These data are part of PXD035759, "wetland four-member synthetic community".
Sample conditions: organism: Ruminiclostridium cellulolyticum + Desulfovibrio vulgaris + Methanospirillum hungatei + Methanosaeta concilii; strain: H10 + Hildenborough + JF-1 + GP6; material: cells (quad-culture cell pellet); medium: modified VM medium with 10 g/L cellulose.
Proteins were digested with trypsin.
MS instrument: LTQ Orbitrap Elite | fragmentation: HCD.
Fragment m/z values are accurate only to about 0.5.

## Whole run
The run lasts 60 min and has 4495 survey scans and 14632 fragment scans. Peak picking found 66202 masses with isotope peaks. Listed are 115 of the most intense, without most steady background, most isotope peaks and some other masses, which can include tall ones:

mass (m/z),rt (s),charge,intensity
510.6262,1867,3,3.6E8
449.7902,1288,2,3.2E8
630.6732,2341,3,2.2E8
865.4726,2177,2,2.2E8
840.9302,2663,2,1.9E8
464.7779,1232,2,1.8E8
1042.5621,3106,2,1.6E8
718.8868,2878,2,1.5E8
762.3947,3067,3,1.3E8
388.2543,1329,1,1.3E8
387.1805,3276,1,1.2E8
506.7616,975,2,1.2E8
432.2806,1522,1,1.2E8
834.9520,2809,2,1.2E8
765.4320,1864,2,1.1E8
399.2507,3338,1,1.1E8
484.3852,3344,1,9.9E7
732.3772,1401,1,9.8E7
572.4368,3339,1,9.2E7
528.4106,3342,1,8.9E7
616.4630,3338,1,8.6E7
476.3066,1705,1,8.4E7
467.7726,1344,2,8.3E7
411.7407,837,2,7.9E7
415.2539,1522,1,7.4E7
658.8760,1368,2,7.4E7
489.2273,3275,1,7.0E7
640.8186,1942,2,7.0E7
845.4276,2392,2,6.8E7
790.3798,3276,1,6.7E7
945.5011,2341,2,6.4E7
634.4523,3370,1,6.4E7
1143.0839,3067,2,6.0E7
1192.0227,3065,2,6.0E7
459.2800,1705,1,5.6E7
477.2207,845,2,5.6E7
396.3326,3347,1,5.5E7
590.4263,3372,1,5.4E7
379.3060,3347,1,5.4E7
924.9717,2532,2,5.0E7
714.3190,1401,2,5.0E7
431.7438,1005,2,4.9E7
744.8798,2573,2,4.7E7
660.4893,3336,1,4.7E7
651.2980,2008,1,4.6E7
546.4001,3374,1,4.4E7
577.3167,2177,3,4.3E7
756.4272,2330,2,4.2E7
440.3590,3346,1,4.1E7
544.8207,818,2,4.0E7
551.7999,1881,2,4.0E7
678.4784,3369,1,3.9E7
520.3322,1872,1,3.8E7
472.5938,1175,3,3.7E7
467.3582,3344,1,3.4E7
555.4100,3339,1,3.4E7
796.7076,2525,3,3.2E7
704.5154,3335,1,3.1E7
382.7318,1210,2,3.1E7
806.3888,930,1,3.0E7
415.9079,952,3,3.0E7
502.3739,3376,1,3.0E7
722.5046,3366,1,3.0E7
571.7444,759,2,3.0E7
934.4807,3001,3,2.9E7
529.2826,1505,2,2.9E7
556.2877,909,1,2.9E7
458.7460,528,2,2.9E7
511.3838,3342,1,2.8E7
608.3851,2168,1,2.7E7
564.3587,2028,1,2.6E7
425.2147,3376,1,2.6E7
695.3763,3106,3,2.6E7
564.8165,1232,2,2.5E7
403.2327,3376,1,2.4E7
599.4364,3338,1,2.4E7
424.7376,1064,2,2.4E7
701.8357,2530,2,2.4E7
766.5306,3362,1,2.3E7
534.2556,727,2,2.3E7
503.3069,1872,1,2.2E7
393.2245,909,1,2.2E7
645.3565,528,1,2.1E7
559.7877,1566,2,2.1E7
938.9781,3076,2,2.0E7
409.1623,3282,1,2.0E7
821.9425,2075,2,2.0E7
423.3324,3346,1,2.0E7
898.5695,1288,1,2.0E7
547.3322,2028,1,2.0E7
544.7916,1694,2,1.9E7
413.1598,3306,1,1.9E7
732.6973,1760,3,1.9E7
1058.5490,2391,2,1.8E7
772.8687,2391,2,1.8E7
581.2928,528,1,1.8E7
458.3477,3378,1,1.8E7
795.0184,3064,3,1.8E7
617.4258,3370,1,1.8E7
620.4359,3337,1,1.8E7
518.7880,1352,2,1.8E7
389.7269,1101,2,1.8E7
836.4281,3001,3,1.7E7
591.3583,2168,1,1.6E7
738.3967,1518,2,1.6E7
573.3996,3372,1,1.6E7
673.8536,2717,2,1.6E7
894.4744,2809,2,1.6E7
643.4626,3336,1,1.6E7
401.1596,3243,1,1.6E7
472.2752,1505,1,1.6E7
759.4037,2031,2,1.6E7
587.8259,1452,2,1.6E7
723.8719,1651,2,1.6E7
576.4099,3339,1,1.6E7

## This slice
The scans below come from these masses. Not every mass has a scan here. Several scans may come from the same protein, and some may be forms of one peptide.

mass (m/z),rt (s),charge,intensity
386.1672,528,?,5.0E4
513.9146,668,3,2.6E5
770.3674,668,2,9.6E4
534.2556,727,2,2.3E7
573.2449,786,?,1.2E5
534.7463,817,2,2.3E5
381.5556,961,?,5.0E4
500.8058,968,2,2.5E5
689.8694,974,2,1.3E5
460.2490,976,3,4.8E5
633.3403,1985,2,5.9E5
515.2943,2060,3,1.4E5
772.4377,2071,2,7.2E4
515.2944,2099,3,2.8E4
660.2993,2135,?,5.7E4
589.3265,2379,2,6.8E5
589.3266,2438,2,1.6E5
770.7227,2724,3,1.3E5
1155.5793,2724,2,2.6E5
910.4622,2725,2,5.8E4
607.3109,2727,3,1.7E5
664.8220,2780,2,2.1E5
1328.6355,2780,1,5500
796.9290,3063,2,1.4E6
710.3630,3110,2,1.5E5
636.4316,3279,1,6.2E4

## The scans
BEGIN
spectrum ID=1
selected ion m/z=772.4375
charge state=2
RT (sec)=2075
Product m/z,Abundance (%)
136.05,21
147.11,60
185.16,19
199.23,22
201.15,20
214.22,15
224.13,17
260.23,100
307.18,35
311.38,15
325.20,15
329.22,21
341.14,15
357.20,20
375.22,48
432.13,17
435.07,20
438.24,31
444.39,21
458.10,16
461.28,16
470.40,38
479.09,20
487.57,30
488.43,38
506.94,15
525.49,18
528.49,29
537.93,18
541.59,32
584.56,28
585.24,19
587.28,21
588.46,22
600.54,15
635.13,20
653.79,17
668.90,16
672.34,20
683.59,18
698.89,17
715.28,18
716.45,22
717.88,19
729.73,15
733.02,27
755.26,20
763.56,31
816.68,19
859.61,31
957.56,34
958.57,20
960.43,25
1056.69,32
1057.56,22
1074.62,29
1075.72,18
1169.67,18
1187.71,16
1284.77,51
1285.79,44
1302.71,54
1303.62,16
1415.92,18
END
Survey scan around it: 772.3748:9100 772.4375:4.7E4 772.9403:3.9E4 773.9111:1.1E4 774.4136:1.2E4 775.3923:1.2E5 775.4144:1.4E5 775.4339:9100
Fragment matches: 147.11 = y1, 214.22 = a2, 224.13 = b2-H2O, 260.23 = y2, 329.22 = a3, 357.20 = b3, 375.22 = y3, 470.40 = b4, 488.43 = y4, 537.93 = y10²⁺, 584.56 = b5, 587.28 = y5, 763.56 = prec-H2O²⁺, 859.61 = y8, 957.56 = b9, 958.57 = b9 iso1, 960.43 = y9, 1056.69 = b10, 1057.56 = b10 iso1, 1074.62 = y10, 1075.72 = y10 iso1, 1169.67 = b11, 1187.71 = y11, 1284.77 = b12, 1285.79 = b12 iso1, 1302.71 = y12, 1303.62 = y12 iso1, 1415.92 = y13
Matches:
1. KIDINTSNAVIDIK, 99%
Protein: Uncharacterized protein (Ccel_0254, B8I561)

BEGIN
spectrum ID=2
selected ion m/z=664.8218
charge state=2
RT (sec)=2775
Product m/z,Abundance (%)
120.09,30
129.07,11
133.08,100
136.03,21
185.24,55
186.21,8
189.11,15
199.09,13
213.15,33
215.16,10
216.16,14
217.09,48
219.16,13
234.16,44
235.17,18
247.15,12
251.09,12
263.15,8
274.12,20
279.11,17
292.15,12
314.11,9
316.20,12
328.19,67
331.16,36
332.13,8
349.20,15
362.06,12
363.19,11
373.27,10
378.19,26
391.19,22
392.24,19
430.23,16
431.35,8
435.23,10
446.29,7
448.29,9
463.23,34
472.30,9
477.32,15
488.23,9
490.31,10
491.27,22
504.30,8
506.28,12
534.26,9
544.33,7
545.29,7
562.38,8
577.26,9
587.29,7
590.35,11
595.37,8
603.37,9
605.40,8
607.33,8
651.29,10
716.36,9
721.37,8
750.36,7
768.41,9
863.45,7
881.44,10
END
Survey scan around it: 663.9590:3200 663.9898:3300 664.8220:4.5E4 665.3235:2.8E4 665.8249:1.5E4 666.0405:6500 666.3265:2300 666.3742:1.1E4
Fragment matches: 120.09 = Imm-F, 133.08 = y1, 136.03 = Imm-Y, 185.24 = a2, 213.15 = b2, 216.16 = y2-H2O, 217.09 = y2-NH3, 234.16 = y2, 328.19 = b3, 331.16 = y3-H2O, 349.20 = y3, 430.23 = y4-H2O, 448.29 = y4, 463.23 = a4, 491.27 = b4, 562.38 = a5, 577.26 = y5-H2O, 590.35 = b5, 595.37 = y5, 716.36 = b7-H2O, 721.37 = y7-H2O, 863.45 = b8-H2O, 881.44 = b8
Matches:
1. VIDYVGSFVDTN, 99%
Protein: Uncharacterized protein (Ccel_0254, B8I561)

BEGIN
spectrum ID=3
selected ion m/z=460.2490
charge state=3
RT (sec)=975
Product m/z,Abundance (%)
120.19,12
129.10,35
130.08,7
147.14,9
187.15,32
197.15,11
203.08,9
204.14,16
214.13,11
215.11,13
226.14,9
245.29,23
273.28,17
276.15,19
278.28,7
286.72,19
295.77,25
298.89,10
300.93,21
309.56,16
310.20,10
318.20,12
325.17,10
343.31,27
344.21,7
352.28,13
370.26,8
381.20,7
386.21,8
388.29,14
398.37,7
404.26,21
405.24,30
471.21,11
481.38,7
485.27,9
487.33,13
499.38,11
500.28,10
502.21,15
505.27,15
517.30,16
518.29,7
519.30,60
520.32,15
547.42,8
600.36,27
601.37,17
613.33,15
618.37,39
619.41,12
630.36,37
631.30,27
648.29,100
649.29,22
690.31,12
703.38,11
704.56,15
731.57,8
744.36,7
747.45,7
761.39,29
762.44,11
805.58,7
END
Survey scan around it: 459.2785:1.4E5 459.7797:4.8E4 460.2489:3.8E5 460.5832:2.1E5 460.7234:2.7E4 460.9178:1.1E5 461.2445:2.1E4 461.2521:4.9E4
Fragment matches: 129.10 = y1-H2O, 147.14 = y1, 187.15 = y2-NH3, 203.08 = y4²⁺ or b3²⁺, 204.14 = y2, 276.15 = b2, 318.20 = y3, 381.20 = y7²⁺, 386.21 = b3-H2O, 404.26 = b3, 405.24 = y4, 502.21 = y5-NH3, 517.30 = b4, 518.29 = b4 iso1, 519.30 = y5, 520.32 = y5 iso1, 600.36 = b5-H2O, 618.37 = b5, 619.41 = b5 iso1, 648.29 = y6, 649.29 = y6 iso1, 731.57 = b6, 744.36 = y7-NH3, 761.39 = y7, 762.44 = y7 iso1
Matches:
1. FKQITIENSNGK, 99%
Protein: Uncharacterized protein (Ccel_0254, B8I561)

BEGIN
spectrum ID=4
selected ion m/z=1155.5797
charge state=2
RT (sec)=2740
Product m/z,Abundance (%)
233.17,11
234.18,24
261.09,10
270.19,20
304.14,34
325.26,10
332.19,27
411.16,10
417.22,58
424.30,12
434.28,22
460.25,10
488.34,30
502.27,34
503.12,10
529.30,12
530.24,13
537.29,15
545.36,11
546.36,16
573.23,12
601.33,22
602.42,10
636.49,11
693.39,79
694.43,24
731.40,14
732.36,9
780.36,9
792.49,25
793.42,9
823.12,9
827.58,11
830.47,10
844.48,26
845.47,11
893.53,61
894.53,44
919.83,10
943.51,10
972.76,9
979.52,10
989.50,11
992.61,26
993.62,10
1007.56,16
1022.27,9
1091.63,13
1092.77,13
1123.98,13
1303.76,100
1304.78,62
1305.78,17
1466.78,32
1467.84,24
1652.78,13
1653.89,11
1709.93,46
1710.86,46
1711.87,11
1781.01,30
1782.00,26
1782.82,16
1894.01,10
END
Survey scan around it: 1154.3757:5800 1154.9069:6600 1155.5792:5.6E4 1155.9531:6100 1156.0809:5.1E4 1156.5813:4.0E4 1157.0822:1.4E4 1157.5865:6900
Fragment matches: 234.18 = y2, 270.19 = b3, 417.22 = b4, 434.28 = y4, 502.27 = a5, 530.24 = b5, 546.36 = y11²⁺, 601.33 = b6, 602.42 = b6 iso1, 636.49 = y6, 693.39 = y7, 694.43 = y7 iso1, 792.49 = y8, 793.42 = y8 iso1, 844.48 = b9, 845.47 = b9 iso1, 893.53 = y9, 894.53 = y9 iso1, 979.52 = a10, 989.50 = b10-H2O, 992.61 = y10, 993.62 = y10 iso1, 1007.56 = b10, 1091.63 = y11, 1303.76 = y13, 1304.78 = y13 iso1, 1466.78 = y14, 1467.84 = y14 iso1, 1652.78 = y16, 1653.89 = y16 iso1, 1709.93 = y17, 1710.86 = y17 iso1, 1781.01 = y18, 1782.00 = y18 iso1, 1894.01 = y19
Matches:
1. IGVM[Oxidation]IAGGEYPDVVTVGSDTVSK, 99%
Protein: Extracellular solute-binding protein family 1 (Ccel_0150, B8I4I4)

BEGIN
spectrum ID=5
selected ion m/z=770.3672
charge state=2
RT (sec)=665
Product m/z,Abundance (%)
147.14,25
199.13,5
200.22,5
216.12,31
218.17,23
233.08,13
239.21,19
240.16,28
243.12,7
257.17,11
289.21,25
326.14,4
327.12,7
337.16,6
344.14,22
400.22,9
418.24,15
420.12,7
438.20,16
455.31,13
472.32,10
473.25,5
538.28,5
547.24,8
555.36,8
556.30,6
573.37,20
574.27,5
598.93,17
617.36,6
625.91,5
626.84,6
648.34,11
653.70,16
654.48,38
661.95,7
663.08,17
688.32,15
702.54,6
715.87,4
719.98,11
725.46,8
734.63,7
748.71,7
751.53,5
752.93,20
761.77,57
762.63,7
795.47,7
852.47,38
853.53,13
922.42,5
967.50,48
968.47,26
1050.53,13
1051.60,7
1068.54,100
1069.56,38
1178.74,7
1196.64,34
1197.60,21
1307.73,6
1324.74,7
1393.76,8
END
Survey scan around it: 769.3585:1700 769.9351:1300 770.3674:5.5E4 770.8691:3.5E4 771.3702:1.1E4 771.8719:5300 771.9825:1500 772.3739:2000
Fragment matches: 147.14 = y1, 199.13 = b2-NH3, 216.12 = b2, 218.17 = y2, 289.21 = y3, 326.14 = b3-H2O, 327.12 = b3-NH3, 344.14 = b3, 400.22 = y4-H2O, 418.24 = y4, 455.31 = b4-NH3, 472.32 = b4, 547.24 = y5, 555.36 = b5-H2O, 573.37 = b5, 574.27 = b5 iso1, 598.93 = y11²⁺, 648.34 = y6, 661.95 = b12²⁺, 663.08 = y12²⁺, 688.32 = b6, 719.98 = y13²⁺, 761.77 = prec-H2O²⁺, 795.47 = y7, 852.47 = y8, 853.53 = y8 iso1, 967.50 = y9, 968.47 = y9 iso1, 1050.53 = y10-H2O, 1051.60 = y10-H2O iso1, 1068.54 = y10, 1069.56 = y10 iso1, 1178.74 = y11-H2O, 1196.64 = y11, 1197.60 = y11 iso1, 1307.73 = y12-NH3, 1324.74 = y12, 1393.76 = b13
Matches:
1. TNQKTN[Deamidated]GFTEEAAK, 99%
Protein: Uncharacterized protein (Ccel_0254, B8I561)

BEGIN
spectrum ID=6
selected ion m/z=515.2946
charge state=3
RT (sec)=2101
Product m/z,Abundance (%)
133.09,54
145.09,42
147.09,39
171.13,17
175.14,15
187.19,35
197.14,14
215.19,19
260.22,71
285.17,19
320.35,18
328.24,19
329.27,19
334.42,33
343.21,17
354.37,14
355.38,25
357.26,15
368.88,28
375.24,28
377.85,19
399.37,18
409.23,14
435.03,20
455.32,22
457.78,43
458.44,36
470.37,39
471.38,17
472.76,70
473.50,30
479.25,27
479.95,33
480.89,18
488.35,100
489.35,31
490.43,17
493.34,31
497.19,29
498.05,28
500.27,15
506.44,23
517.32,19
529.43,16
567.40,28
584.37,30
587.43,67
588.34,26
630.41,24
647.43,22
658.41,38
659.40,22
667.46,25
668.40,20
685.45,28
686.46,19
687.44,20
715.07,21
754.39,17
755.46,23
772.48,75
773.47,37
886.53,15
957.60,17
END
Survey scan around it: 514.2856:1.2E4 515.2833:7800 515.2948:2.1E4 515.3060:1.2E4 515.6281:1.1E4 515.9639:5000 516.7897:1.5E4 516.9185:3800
The same neutral mass as scan 1, at another charge and at about the same time. Recurring here: that scan's b4, b5, b9, y1, y2, y3, y4 and y5.
Fragment matches: 147.09 = y1, 260.22 = y2, 343.21 = b6²⁺, 357.26 = b3, 375.24 = y3, 377.85 = b7-H2O²⁺ or y7-H2O²⁺, 470.37 = b4, 479.25 = b9²⁺, 488.35 = y4, 489.35 = y4 iso1, 584.37 = b5, 587.43 = y5, 588.34 = y5 iso1, 658.41 = y6, 667.46 = b6-H2O, 685.45 = b6, 755.46 = y7-NH3 or b7-NH3, 772.48 = y7 or b7, 886.53 = b8, 957.60 = b9
Matches:
1. KIDINTSNAVIDIK, 99%
Protein: Uncharacterized protein (Ccel_0254, B8I561)

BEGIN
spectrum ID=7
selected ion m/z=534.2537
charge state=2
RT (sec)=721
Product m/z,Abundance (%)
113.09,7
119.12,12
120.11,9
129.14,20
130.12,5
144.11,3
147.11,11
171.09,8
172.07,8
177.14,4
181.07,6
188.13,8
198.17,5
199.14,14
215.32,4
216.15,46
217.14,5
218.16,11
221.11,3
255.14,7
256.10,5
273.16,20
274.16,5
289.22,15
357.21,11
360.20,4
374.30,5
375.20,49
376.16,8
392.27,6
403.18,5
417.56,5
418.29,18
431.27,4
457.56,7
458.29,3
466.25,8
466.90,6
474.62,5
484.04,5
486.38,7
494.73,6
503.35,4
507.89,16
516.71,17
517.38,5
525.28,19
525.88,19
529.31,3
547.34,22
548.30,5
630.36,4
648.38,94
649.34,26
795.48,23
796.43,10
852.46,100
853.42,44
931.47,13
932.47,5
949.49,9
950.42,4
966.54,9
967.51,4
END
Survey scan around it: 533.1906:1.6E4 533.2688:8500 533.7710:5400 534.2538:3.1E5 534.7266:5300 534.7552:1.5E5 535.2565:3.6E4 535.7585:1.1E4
Against scan 5, this peptide measures about 472.23 Da lighter. The peaks in common include scan 5's y1, y2, y3, y4, y5, y6, y7 and y8.
Fragment matches: 120.11 = Imm-F, 129.14 = y1-H2O, 147.11 = y1, 188.13 = a2, 198.17 = b2-H2O, 199.14 = b2-NH3, 216.15 = b2, 218.16 = y2, 255.14 = b3-H2O, 273.16 = b3, 289.22 = y3, 392.27 = a4, 403.18 = b4-NH3, 418.29 = y4, 503.35 = b5-H2O, 525.28 = prec-H2O²⁺, 529.31 = y5-H2O, 547.34 = y5, 548.30 = y5 iso1, 630.36 = y6-H2O, 648.38 = y6, 649.34 = y6 iso1, 795.48 = y7, 796.43 = y7 iso1, 852.46 = y8, 853.42 = y8 iso1, 949.49 = y9-NH3, 950.42 = y9-NH3 iso1, 966.54 = y9, 967.51 = y9 iso1
Matches:
1. TNGFTEEAAK, 99%
Protein: Uncharacterized protein (Ccel_0254, B8I561)

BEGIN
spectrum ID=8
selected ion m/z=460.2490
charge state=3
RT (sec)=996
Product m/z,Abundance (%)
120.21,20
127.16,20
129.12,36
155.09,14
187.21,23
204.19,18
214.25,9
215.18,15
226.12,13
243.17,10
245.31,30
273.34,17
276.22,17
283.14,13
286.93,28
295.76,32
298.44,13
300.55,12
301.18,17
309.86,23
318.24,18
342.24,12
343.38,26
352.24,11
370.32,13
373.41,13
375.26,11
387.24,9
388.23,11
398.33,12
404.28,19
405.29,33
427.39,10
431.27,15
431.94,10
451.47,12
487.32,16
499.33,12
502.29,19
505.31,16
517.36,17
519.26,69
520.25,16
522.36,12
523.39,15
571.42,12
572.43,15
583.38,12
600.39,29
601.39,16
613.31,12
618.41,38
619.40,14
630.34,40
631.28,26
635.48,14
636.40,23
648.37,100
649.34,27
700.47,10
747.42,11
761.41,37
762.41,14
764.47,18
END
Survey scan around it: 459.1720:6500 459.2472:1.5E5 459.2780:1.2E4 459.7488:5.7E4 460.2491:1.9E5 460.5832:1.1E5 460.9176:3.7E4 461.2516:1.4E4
Same precursor as scan 3 and at about the same time. Recurring here: scan 3's b4, b5, y2, y3, y4, y5, y6 and y7.
Fragment matches: 129.12 = y1-H2O, 187.21 = y2-NH3, 204.19 = y2, 276.22 = b2, 309.86 = b5²⁺, 318.24 = y3, 387.24 = b3-NH3 or y4-H2O, 388.23 = y4-NH3, 404.28 = b3, 405.29 = y4, 431.94 = y8²⁺, 499.33 = b4-H2O, 502.29 = y5-NH3, 517.36 = b4, 519.26 = y5, 520.25 = y5 iso1, 600.39 = b5-H2O, 618.41 = b5, 619.40 = b5 iso1, 648.37 = y6, 649.34 = y6 iso1, 761.41 = y7, 762.41 = y7 iso1
Matches:
1. FKQITIENSNGK, 99%
Protein: Uncharacterized protein (Ccel_0254, B8I561)

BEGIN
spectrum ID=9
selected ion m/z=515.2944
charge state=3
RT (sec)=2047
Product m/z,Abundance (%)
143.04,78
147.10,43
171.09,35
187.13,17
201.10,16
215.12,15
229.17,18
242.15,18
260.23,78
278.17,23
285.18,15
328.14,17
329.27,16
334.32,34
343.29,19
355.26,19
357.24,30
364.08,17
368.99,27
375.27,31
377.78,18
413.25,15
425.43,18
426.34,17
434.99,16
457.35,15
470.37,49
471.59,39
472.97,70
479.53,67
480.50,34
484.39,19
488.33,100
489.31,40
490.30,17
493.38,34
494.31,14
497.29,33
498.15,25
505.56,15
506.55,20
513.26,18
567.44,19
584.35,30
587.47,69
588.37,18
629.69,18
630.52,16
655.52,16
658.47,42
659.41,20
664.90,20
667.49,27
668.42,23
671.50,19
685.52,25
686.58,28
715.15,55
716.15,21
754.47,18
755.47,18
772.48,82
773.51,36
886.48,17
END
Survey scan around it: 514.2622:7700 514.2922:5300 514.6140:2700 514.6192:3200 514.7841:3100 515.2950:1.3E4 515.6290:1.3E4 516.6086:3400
Same precursor as scan 6. Shared peaks include scan 6's b8, b9²⁺, y1, y2, y3, y4, y5 and y6.
Fragment matches: 147.10 = y1, 242.15 = b2 or y2-H2O, 260.23 = y2, 343.29 = b6²⁺, 357.24 = b3, 375.27 = y3, 377.78 = b7-H2O²⁺ or y7-H2O²⁺, 470.37 = b4, 479.53 = b9²⁺, 488.33 = y4, 489.31 = y4 iso1, 584.35 = b5, 587.47 = y5, 588.37 = y5 iso1, 658.47 = y6, 659.41 = y6 iso1, 685.52 = b6, 754.47 = b7-H2O or y7-H2O, 772.48 = y7 or b7, 886.48 = b8
Matches:
1. KIDINTSNAVIDIK, 99%
Protein: Uncharacterized protein (Ccel_0254, B8I561)

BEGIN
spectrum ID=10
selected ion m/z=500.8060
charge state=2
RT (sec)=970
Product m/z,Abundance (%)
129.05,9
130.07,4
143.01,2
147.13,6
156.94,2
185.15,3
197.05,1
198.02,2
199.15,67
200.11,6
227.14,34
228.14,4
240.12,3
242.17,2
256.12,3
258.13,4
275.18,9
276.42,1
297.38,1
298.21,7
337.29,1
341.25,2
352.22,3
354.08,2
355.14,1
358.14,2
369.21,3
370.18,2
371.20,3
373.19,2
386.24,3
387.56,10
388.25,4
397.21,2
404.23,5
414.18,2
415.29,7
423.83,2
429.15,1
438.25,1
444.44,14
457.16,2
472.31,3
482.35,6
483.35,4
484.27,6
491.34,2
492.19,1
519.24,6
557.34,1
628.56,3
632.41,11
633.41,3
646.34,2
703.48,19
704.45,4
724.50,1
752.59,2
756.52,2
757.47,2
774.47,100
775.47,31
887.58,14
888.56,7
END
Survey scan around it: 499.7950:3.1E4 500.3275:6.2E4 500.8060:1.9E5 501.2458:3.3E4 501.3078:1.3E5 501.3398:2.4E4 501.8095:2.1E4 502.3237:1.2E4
Fragment matches: 129.05 = y1-H2O, 147.13 = y1, 199.15 = a2, 227.14 = b2, 258.13 = y2-NH3, 275.18 = y2, 298.21 = b3, 341.25 = a4, 369.21 = b4, 386.24 = y3-H2O, 387.56 = y7²⁺, 404.23 = y3, 444.44 = y8²⁺, 482.35 = b5, 519.24 = y4, 632.41 = y5, 633.41 = y5 iso1, 703.48 = y6, 704.45 = y6 iso1, 756.52 = y7-H2O, 774.47 = y7, 775.47 = y7 iso1, 887.58 = y8, 888.56 = y8 iso1
Matches:
1. LLAALDEKK, 99%
Protein: Uncharacterized protein (Ccel_0254, B8I561)

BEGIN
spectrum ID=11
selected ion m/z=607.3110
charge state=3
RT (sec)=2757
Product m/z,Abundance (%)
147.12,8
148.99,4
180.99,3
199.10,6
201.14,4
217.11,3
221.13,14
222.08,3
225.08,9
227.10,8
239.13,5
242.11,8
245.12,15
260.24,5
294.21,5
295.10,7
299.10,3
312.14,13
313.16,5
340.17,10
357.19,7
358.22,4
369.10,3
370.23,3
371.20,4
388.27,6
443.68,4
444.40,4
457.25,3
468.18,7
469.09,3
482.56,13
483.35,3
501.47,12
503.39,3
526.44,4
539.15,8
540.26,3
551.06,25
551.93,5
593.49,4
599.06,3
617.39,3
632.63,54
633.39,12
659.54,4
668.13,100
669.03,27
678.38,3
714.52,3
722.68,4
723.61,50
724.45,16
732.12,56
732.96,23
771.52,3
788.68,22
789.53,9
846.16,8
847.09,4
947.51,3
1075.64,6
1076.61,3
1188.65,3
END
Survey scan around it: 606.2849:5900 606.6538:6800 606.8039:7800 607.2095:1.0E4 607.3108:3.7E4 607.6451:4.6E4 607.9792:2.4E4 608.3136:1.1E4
Fragment matches: 147.12 = y1, 217.11 = a2, 227.10 = b2-H2O, 242.11 = y2-H2O, 245.12 = b2, 260.24 = y2, 340.17 = b3-H2O, 371.20 = y3-NH3, 388.27 = y3, 443.68 = y7²⁺, 501.47 = y8²⁺, 503.39 = y4, 539.15 = b5-H2O, 551.06 = y9²⁺, 617.39 = y5, 632.63 = y10²⁺, 668.13 = y11²⁺, 732.12 = y12²⁺, 788.68 = y13²⁺, 846.16 = y14²⁺
Matches:
1. EDIQAYVDRINDQLK, 99%
Protein: Extracellular solute-binding protein family 1 (Ccel_0150, B8I4I4)

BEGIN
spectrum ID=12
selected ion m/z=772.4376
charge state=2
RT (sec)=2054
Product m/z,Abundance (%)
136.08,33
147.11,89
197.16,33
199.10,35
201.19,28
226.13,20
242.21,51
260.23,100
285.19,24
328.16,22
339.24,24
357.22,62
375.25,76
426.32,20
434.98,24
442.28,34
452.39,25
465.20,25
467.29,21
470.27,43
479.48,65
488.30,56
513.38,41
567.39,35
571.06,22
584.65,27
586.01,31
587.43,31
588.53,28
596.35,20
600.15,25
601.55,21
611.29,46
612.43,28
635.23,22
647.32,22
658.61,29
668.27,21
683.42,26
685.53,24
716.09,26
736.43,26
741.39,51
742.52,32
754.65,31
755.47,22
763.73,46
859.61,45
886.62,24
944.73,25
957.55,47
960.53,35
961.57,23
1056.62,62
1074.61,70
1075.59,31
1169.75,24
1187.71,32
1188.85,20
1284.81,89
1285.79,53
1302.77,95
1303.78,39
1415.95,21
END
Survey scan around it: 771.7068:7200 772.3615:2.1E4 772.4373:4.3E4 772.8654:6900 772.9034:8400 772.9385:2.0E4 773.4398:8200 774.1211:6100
The same precursor as scan 1 and at about the same time. The peaks in common include scan 1's y4, y5, y8, y9, y10, y11, y12 and y13.
Fragment matches: 147.11 = y1, 242.21 = b2, 260.23 = y2, 339.24 = b3-H2O, 357.22 = b3, 375.25 = y3, 452.39 = b4-H2O, 470.27 = b4, 479.48 = b9²⁺, 488.30 = y4, 567.39 = b5-NH3, 587.43 = y5, 658.61 = y6, 668.27 = b6-NH3, 685.53 = b6, 763.73 = prec-H2O²⁺, 859.61 = y8, 886.62 = b8, 957.55 = b9, 960.53 = y9, 961.57 = y9 iso1, 1056.62 = b10, 1074.61 = y10, 1075.59 = y10 iso1, 1169.75 = b11, 1187.71 = y11, 1188.85 = y11 iso1, 1284.81 = b12, 1285.79 = b12 iso1, 1302.77 = y12, 1303.78 = y12 iso1, 1415.95 = y13
Matches:
1. KIDINTSNAVIDIK, 99%
Protein: Uncharacterized protein (Ccel_0254, B8I561)

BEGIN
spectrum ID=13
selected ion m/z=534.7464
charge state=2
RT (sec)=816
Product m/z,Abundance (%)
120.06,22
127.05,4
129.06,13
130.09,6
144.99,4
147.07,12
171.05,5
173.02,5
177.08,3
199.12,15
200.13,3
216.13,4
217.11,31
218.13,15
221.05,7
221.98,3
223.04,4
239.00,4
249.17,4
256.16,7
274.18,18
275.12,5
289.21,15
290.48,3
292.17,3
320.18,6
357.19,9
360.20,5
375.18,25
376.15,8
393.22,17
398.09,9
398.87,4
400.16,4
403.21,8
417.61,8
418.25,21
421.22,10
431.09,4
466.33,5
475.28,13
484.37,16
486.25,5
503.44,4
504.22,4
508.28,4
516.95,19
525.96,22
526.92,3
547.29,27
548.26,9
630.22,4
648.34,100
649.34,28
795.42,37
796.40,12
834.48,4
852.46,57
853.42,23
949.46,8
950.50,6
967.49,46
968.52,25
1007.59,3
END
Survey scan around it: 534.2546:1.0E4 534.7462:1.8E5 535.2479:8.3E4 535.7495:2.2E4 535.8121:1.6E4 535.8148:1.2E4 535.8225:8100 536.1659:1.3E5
Against scan 7, this peptide measures about 0.99 Da heavier. Shared peaks include scan 7's y1, y2, y3, y4, y5, y6, y7 and y8.
Fragment matches: 120.06 = Imm-F, 129.06 = y1-H2O, 147.07 = y1, 199.12 = b2-H2O, 217.11 = b2, 218.13 = y2, 256.16 = b3-H2O, 274.18 = b3 or y5²⁺, 289.21 = y3, 393.22 = a4, 400.16 = y4-H2O, 403.21 = b4-H2O, 418.25 = y4, 421.22 = b4, 475.28 = y9-H2O²⁺, 484.37 = y9²⁺, 504.22 = b5-H2O, 525.96 = prec-H2O²⁺, 547.29 = y5, 548.26 = y5 iso1, 648.34 = y6, 649.34 = y6 iso1, 795.42 = y7, 796.40 = y7 iso1, 852.46 = y8, 853.42 = y8 iso1, 949.46 = y9-H2O, 967.49 = y9, 968.52 = y9 iso1
Matches:
1. TN[Deamidated]GFTEEAAK, 99%
Protein: Uncharacterized protein (Ccel_0254, B8I561)

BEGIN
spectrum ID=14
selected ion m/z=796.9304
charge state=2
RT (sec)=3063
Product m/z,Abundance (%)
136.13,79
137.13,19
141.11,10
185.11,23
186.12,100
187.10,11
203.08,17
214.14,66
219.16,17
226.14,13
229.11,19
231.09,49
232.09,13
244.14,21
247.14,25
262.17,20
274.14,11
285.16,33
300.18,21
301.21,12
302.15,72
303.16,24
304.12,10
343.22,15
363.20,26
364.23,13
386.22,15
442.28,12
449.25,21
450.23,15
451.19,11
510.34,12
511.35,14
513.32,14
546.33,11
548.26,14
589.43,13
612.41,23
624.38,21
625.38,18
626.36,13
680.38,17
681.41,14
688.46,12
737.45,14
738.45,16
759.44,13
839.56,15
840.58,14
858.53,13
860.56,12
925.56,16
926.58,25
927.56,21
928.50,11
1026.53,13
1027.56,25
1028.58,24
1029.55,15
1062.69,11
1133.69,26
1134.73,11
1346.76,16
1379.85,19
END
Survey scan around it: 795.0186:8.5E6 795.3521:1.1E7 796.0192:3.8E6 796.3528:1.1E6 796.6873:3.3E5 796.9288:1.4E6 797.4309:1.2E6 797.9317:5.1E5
Fragment matches: 186.12 = a2, 214.14 = b2, 229.11 = y2-H2O, 247.14 = y2, 285.16 = b3, 386.22 = b4, 589.43 = y5, 688.46 = y6, 858.53 = y8, 1346.76 = b13, 1379.85 = y13
Matches:
1. NVATTTFGIVDKVID, 99%
Protein: Uncharacterized protein (Ccel_0254, B8I561)

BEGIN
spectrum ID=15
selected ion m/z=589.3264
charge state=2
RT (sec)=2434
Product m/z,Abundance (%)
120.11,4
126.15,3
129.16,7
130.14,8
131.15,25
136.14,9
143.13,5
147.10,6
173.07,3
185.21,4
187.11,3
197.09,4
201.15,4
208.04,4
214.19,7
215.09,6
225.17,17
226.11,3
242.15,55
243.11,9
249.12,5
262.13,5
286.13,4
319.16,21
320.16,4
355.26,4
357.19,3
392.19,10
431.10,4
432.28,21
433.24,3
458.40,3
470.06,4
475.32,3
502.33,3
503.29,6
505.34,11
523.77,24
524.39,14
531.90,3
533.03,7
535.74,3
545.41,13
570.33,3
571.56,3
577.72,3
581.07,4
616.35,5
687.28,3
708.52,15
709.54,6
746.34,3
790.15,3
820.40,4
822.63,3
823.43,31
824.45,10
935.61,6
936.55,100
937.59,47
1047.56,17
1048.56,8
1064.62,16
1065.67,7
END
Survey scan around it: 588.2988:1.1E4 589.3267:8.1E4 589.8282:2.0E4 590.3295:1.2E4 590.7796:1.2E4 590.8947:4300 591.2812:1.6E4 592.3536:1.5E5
Fragment matches: 129.16 = y1-H2O, 130.14 = y1-NH3, 136.14 = Imm-Y, 147.10 = y1, 214.19 = a2, 225.17 = b2-NH3, 242.15 = b2, 262.13 = y2, 319.16 = y3, 355.26 = b3, 432.28 = y4, 433.24 = y4 iso1, 523.77 = y9-H2O²⁺, 545.41 = y5, 616.35 = b5-NH3, 708.52 = y6, 709.54 = y6 iso1, 746.34 = b6, 823.43 = y7, 824.45 = y7 iso1, 936.55 = y8, 937.59 = y8 iso1, 1047.56 = y9-NH3, 1048.56 = y9-NH3 iso1, 1064.62 = y9, 1065.67 = y9 iso1
Matches:
1. IQLN[Deamidated]YIIGDK, 99%
Protein: Uncharacterized protein (Ccel_0254, B8I561)

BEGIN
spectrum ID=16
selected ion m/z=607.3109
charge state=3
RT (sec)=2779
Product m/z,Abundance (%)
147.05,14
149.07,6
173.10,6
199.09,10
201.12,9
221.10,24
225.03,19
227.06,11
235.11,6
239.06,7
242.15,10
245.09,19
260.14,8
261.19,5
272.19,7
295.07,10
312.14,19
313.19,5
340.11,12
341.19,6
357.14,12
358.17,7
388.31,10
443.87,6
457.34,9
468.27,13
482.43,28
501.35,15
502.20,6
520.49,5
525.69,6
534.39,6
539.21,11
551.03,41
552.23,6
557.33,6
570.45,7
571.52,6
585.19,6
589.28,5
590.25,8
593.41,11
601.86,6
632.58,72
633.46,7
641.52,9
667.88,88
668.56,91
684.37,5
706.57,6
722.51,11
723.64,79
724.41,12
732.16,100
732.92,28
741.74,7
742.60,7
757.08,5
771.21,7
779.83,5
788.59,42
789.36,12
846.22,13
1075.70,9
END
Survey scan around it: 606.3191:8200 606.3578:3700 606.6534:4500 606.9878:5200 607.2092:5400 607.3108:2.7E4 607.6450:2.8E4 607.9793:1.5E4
The same precursor as scan 11 and at about the same time. Shared peaks include scan 11's y7²⁺, y8²⁺, y9²⁺, y10²⁺, y11²⁺, y12²⁺, y13²⁺ and y14²⁺.
Fragment matches: 147.05 = y1, 227.06 = b2-H2O, 242.15 = y2-H2O, 245.09 = b2, 260.14 = y2, 340.11 = b3-H2O, 388.31 = y3, 443.87 = y7²⁺, 501.35 = y8²⁺, 539.21 = b5-H2O, 551.03 = y9²⁺, 557.33 = b5, 593.41 = b10-H2O²⁺, 632.58 = y10²⁺, 667.88 = y11²⁺, 732.16 = y12²⁺, 788.59 = y13²⁺, 846.22 = y14²⁺
Matches:
1. EDIQAYVDRINDQLK, 99%
Protein: Extracellular solute-binding protein family 1 (Ccel_0150, B8I4I4)

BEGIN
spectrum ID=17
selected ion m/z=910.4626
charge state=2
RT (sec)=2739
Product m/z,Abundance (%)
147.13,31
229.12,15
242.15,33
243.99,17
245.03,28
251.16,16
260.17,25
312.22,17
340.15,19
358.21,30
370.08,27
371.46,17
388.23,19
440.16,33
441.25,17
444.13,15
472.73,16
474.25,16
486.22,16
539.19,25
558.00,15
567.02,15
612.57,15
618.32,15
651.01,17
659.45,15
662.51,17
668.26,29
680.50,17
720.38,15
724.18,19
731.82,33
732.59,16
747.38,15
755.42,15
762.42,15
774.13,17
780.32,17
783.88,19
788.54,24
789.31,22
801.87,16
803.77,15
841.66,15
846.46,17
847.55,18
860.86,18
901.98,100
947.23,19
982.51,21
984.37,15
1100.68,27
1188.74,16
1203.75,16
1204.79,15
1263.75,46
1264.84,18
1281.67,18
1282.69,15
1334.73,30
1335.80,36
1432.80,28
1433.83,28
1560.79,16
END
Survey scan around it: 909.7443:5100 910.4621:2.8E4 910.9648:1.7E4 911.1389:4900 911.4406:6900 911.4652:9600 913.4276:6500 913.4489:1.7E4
Same neutral mass as scan 16, in a different charge state. Recurring here: scan 16's b2, y1, y2, y3, y12²⁺ and y13²⁺.
Fragment matches: 147.13 = y1, 242.15 = y2-H2O, 245.03 = b2, 260.17 = y2, 340.15 = b3-H2O, 358.21 = b3, 388.23 = y3, 486.22 = b4, 539.19 = b5-H2O, 720.38 = b6, 731.82 = y12²⁺, 788.54 = y13²⁺, 1100.68 = y9, 1203.75 = b10, 1204.79 = b10 iso1, 1263.75 = y10, 1264.84 = y10 iso1, 1334.73 = y11, 1432.80 = b12, 1433.83 = b12 iso1, 1560.79 = b13
Matches:
1. EDIQAYVDRINDQLK, 99%
Protein: Extracellular solute-binding protein family 1 (Ccel_0150, B8I4I4)

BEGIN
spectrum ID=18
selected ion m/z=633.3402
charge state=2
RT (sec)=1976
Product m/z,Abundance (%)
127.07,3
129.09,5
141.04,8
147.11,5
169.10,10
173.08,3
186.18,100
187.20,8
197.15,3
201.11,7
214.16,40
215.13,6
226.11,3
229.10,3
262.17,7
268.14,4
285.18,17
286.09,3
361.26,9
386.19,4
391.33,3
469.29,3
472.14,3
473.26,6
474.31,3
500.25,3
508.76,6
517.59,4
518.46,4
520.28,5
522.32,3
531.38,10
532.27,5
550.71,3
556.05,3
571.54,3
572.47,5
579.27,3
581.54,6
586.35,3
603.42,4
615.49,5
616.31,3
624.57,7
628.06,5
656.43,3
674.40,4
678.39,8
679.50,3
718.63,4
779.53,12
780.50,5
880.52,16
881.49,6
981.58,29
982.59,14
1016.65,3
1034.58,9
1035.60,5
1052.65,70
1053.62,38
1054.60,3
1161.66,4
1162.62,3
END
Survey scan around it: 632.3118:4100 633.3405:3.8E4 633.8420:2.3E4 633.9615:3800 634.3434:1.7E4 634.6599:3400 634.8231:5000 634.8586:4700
Relative to scan 14, this peptide measures about 327.18 Da lighter. Shared peaks include that scan's b2, b3 and b4. Shifted by that mass: scan 14's y5 to 262.17 (y2 here), y6 to 361.26 (y3 here), y8 to 531.38 (y5 here), y13 to 1052.65 (y10 here).
Fragment matches: 129.09 = y1-H2O, 147.11 = y1, 186.18 = a2, 197.15 = b2-NH3, 214.16 = b2, 262.17 = y2, 268.14 = b3-NH3, 285.18 = b3, 361.26 = y3, 386.19 = b4, 469.29 = b5-H2O, 474.31 = y4, 531.38 = y5, 532.27 = y5 iso1, 678.39 = y6, 679.50 = y6 iso1, 779.53 = y7, 780.50 = y7 iso1, 880.52 = y8, 881.49 = y8 iso1, 981.58 = y9, 982.59 = y9 iso1, 1034.58 = y10-H2O, 1052.65 = y10, 1053.62 = y10 iso1
Matches:
1. NVATTTFGIVDK, 99%
Protein: Uncharacterized protein (Ccel_0254, B8I561)

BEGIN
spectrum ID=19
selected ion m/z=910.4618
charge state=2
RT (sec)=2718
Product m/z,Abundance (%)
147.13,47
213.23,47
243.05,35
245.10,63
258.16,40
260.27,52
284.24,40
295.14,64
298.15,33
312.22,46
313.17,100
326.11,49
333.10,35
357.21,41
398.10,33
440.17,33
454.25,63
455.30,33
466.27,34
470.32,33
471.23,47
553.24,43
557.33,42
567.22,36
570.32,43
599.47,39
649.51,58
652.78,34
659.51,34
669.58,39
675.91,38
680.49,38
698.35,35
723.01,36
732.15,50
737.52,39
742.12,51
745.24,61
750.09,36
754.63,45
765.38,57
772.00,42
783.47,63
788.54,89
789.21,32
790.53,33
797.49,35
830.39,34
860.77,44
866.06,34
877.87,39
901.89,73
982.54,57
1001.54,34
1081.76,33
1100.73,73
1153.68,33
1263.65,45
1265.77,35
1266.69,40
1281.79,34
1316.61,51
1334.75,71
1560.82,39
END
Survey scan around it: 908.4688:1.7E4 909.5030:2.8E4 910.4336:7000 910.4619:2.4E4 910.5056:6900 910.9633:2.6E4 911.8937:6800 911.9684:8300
Same precursor as scan 17 and at about the same time. The peaks in common include that scan's b13, y1, y2, y9, y10, y11, y12²⁺ and y13²⁺.
Fragment matches: 147.13 = y1, 245.10 = b2, 260.27 = y2, 557.33 = b5, 732.15 = y12²⁺, 788.54 = y13²⁺, 1001.54 = y8, 1100.73 = y9, 1263.65 = y10, 1334.75 = y11, 1560.82 = b13
Matches:
1. EDIQAYVDRINDQLK, 98%
Protein: Extracellular solute-binding protein family 1 (Ccel_0150, B8I4I4)

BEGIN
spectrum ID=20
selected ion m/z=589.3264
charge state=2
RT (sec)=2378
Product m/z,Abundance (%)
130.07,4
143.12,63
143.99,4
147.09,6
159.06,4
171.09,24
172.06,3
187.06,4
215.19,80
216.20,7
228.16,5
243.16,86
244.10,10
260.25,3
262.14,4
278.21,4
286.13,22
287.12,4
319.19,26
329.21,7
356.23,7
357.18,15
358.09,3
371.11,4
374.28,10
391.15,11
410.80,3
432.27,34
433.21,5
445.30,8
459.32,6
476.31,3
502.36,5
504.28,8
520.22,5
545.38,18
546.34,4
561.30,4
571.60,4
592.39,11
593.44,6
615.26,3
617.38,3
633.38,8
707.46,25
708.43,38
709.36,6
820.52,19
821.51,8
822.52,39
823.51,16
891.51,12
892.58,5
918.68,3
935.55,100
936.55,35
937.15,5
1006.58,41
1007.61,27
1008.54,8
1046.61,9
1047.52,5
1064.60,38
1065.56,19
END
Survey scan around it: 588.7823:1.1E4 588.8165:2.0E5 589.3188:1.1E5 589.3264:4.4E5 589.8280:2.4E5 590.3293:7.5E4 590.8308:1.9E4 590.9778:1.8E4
Same precursor as scan 15. A modification may sit on another residue here, which would move the fragments between the two sites. Recurring here: scan 15's y1, y2, y3, y4, y5, y6 and y9.
Fragment matches: 130.07 = y1-NH3, 147.09 = y1, 215.19 = a2, 243.16 = b2, 262.14 = y2, 319.19 = y3, 356.23 = b3, 432.27 = y4, 433.21 = y4 iso1, 545.38 = y5, 546.34 = y5 iso1, 615.26 = b5-H2O, 633.38 = b5, 708.43 = y6, 709.36 = y6 iso1, 822.52 = y7, 823.51 = y7 iso1, 935.55 = y8, 936.55 = y8 iso1, 1046.61 = y9-H2O, 1064.60 = y9, 1065.56 = y9 iso1
Matches:
1. IQ[Deamidated]LNYIIGDK, 99%
Protein: Uncharacterized protein (Ccel_0254, B8I561)

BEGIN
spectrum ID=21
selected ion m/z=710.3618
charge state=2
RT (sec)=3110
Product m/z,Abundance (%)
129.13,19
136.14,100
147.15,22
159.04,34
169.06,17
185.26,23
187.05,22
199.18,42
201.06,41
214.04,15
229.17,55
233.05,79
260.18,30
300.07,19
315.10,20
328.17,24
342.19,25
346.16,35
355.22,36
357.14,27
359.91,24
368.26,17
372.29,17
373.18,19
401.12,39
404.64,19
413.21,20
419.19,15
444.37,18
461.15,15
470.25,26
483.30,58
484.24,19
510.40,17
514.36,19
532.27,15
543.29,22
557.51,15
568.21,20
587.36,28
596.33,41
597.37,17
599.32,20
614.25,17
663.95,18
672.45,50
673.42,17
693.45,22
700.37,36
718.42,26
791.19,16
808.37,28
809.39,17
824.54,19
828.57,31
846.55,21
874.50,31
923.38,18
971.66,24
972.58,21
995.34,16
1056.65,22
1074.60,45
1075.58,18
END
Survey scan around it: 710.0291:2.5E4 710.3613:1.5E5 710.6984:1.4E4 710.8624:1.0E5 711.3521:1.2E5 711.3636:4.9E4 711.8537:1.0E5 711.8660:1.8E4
Fragment matches: 136.14 = Imm-Y, 159.04 = Imm-W, 201.06 = b2, 233.05 = y2, 328.17 = y3-H2O, 346.16 = y3, 461.15 = y4 or b4, 532.27 = b5, 700.37 = b6-H2O, 718.42 = b6, 1056.65 = y9, 1074.60 = b9, 1075.58 = b9 iso1
Matches:
1. ISYPAWQIDLVD, 99%
Protein: Extracellular solute-binding protein family 1 (Ccel_0150, B8I4I4)

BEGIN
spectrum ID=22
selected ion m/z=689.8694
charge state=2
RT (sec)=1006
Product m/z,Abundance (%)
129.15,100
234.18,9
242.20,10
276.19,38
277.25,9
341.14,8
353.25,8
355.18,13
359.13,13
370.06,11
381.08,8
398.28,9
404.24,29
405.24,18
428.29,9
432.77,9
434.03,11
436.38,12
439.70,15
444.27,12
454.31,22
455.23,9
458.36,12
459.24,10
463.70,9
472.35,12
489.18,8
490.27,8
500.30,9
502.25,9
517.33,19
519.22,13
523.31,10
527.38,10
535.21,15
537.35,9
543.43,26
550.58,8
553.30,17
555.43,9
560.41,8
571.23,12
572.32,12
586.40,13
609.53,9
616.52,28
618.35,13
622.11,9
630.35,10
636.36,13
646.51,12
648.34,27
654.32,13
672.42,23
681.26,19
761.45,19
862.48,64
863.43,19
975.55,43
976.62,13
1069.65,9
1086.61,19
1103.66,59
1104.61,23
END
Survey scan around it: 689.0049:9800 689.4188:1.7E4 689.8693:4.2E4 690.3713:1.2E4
Same neutral mass as scan 3, in a different charge state. The peaks in common include scan 3's b2, b3, b4, b5, y4, y5, y6 and y7.
Fragment matches: 129.15 = y1-H2O, 276.19 = b2, 404.24 = b3, 405.24 = y4, 500.30 = b4-NH3, 502.25 = y5-NH3, 517.33 = b4, 519.22 = y5, 616.52 = y11²⁺, 618.35 = b5, 630.35 = y6-H2O, 648.34 = y6, 761.45 = y7, 862.48 = y8, 863.43 = y8 iso1, 975.55 = y9, 976.62 = y9 iso1, 1086.61 = y10-NH3, 1103.66 = y10, 1104.61 = y10 iso1
Matches:
1. FKQITIENSNGK, 99%
Protein: Uncharacterized protein (Ccel_0254, B8I561)

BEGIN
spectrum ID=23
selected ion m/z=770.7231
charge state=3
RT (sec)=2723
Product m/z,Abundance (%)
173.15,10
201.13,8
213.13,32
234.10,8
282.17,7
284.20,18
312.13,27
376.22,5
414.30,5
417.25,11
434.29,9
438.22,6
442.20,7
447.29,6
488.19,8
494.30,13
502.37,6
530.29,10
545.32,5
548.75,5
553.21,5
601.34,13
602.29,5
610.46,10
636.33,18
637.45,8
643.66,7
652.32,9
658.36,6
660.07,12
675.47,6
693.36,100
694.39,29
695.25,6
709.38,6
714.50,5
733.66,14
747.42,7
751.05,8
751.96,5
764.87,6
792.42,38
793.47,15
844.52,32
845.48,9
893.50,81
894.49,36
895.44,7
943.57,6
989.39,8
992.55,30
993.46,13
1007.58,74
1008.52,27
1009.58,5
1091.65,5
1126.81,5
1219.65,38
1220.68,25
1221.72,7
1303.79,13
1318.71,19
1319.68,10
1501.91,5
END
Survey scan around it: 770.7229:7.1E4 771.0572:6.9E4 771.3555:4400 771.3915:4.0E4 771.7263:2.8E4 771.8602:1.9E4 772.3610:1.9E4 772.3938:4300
Same neutral mass as scan 4, in a different charge state and at about the same time. The peaks in common include that scan's y4, y6, y7, y8, y9, y10, y11 and y13.
Fragment matches: 234.10 = y2, 417.25 = b4, 434.29 = y4, 447.29 = y9²⁺, 502.37 = a5, 530.29 = b5, 601.34 = b6, 602.29 = b6 iso1, 610.46 = b12²⁺, 636.33 = y6, 637.45 = y6 iso1, 652.32 = y13²⁺, 658.36 = b7, 660.07 = b13²⁺, 693.36 = y7, 694.39 = y7 iso1, 709.38 = b14²⁺, 733.66 = y14²⁺, 751.05 = b15-H2O²⁺, 764.87 = prec-H2O³⁺, 792.42 = y8, 793.47 = y8 iso1, 844.52 = b9, 845.48 = b9 iso1, 893.50 = y9, 894.49 = y9 iso1, 992.55 = y10, 993.46 = y10 iso1, 1007.58 = b10, 1008.52 = b10 iso1, 1091.65 = y11, 1219.65 = b12, 1220.68 = b12 iso1, 1303.79 = y13, 1318.71 = b13, 1319.68 = b13 iso1
Matches:
1. IGVM[Oxidation]IAGGEYPDVVTVGSDTVSK, 99%
Protein: Extracellular solute-binding protein family 1 (Ccel_0150, B8I4I4)

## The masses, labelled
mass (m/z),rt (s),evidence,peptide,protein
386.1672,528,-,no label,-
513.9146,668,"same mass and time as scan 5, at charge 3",TNQKTN[Deamidated]GFTEEAAK,Uncharacterized protein (B8I561)
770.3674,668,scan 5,TNQKTN[Deamidated]GFTEEAAK,Uncharacterized protein (B8I561)
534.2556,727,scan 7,TNGFTEEAAK,Uncharacterized protein (B8I561)
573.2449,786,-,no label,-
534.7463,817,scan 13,TN[Deamidated]GFTEEAAK,Uncharacterized protein (B8I561)
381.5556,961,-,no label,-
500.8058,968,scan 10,LLAALDEKK,Uncharacterized protein (B8I561)
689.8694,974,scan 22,FKQITIENSNGK,Uncharacterized protein (B8I561)
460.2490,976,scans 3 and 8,FKQITIENSNGK,Uncharacterized protein (B8I561)
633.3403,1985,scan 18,NVATTTFGIVDK,Uncharacterized protein (B8I561)
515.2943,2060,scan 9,KIDINTSNAVIDIK,Uncharacterized protein (B8I561)
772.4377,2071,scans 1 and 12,KIDINTSNAVIDIK,Uncharacterized protein (B8I561)
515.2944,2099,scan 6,KIDINTSNAVIDIK,Uncharacterized protein (B8I561)
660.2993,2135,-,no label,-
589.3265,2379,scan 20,IQ[Deamidated]LNYIIGDK,Uncharacterized protein (B8I561)
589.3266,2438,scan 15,IQLN[Deamidated]YIIGDK,Uncharacterized protein (B8I561)
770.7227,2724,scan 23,IGVM[Oxidation]IAGGEYPDVVTVGSDTVSK,Extracellular solute-binding protein family 1 (B8I4I4)
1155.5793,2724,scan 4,IGVM[Oxidation]IAGGEYPDVVTVGSDTVSK,Extracellular solute-binding protein family 1 (B8I4I4)
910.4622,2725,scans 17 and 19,EDIQAYVDRINDQLK,Extracellular solute-binding protein family 1 (B8I4I4)
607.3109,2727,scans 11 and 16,EDIQAYVDRINDQLK,Extracellular solute-binding protein family 1 (B8I4I4)
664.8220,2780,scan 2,VIDYVGSFVDTN,Uncharacterized protein (B8I561)
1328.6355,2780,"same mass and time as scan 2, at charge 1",VIDYVGSFVDTN,Uncharacterized protein (B8I561)
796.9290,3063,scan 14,NVATTTFGIVDKVID,Uncharacterized protein (B8I561)
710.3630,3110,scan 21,ISYPAWQIDLVD,Extracellular solute-binding protein family 1 (B8I4I4)
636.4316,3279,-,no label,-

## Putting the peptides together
- Scans 1, 2, 3, 5, 6, 7, 8, 9, 10, 12, 13, 14, 15, 18, 20 and 22: 9 peptides of Uncharacterized protein (Ccel_0254, B8I561). These scans cover residues 27-35, 45-58, 96-119, 213-224 and 263-285 of its 400 residues.
- Scans 4, 11, 16, 17, 19, 21 and 23: 3 peptides of Extracellular solute-binding protein family 1 (Ccel_0150, B8I4I4). These scans cover residues 99-121, 491-502 and 546-560 of its 567 residues.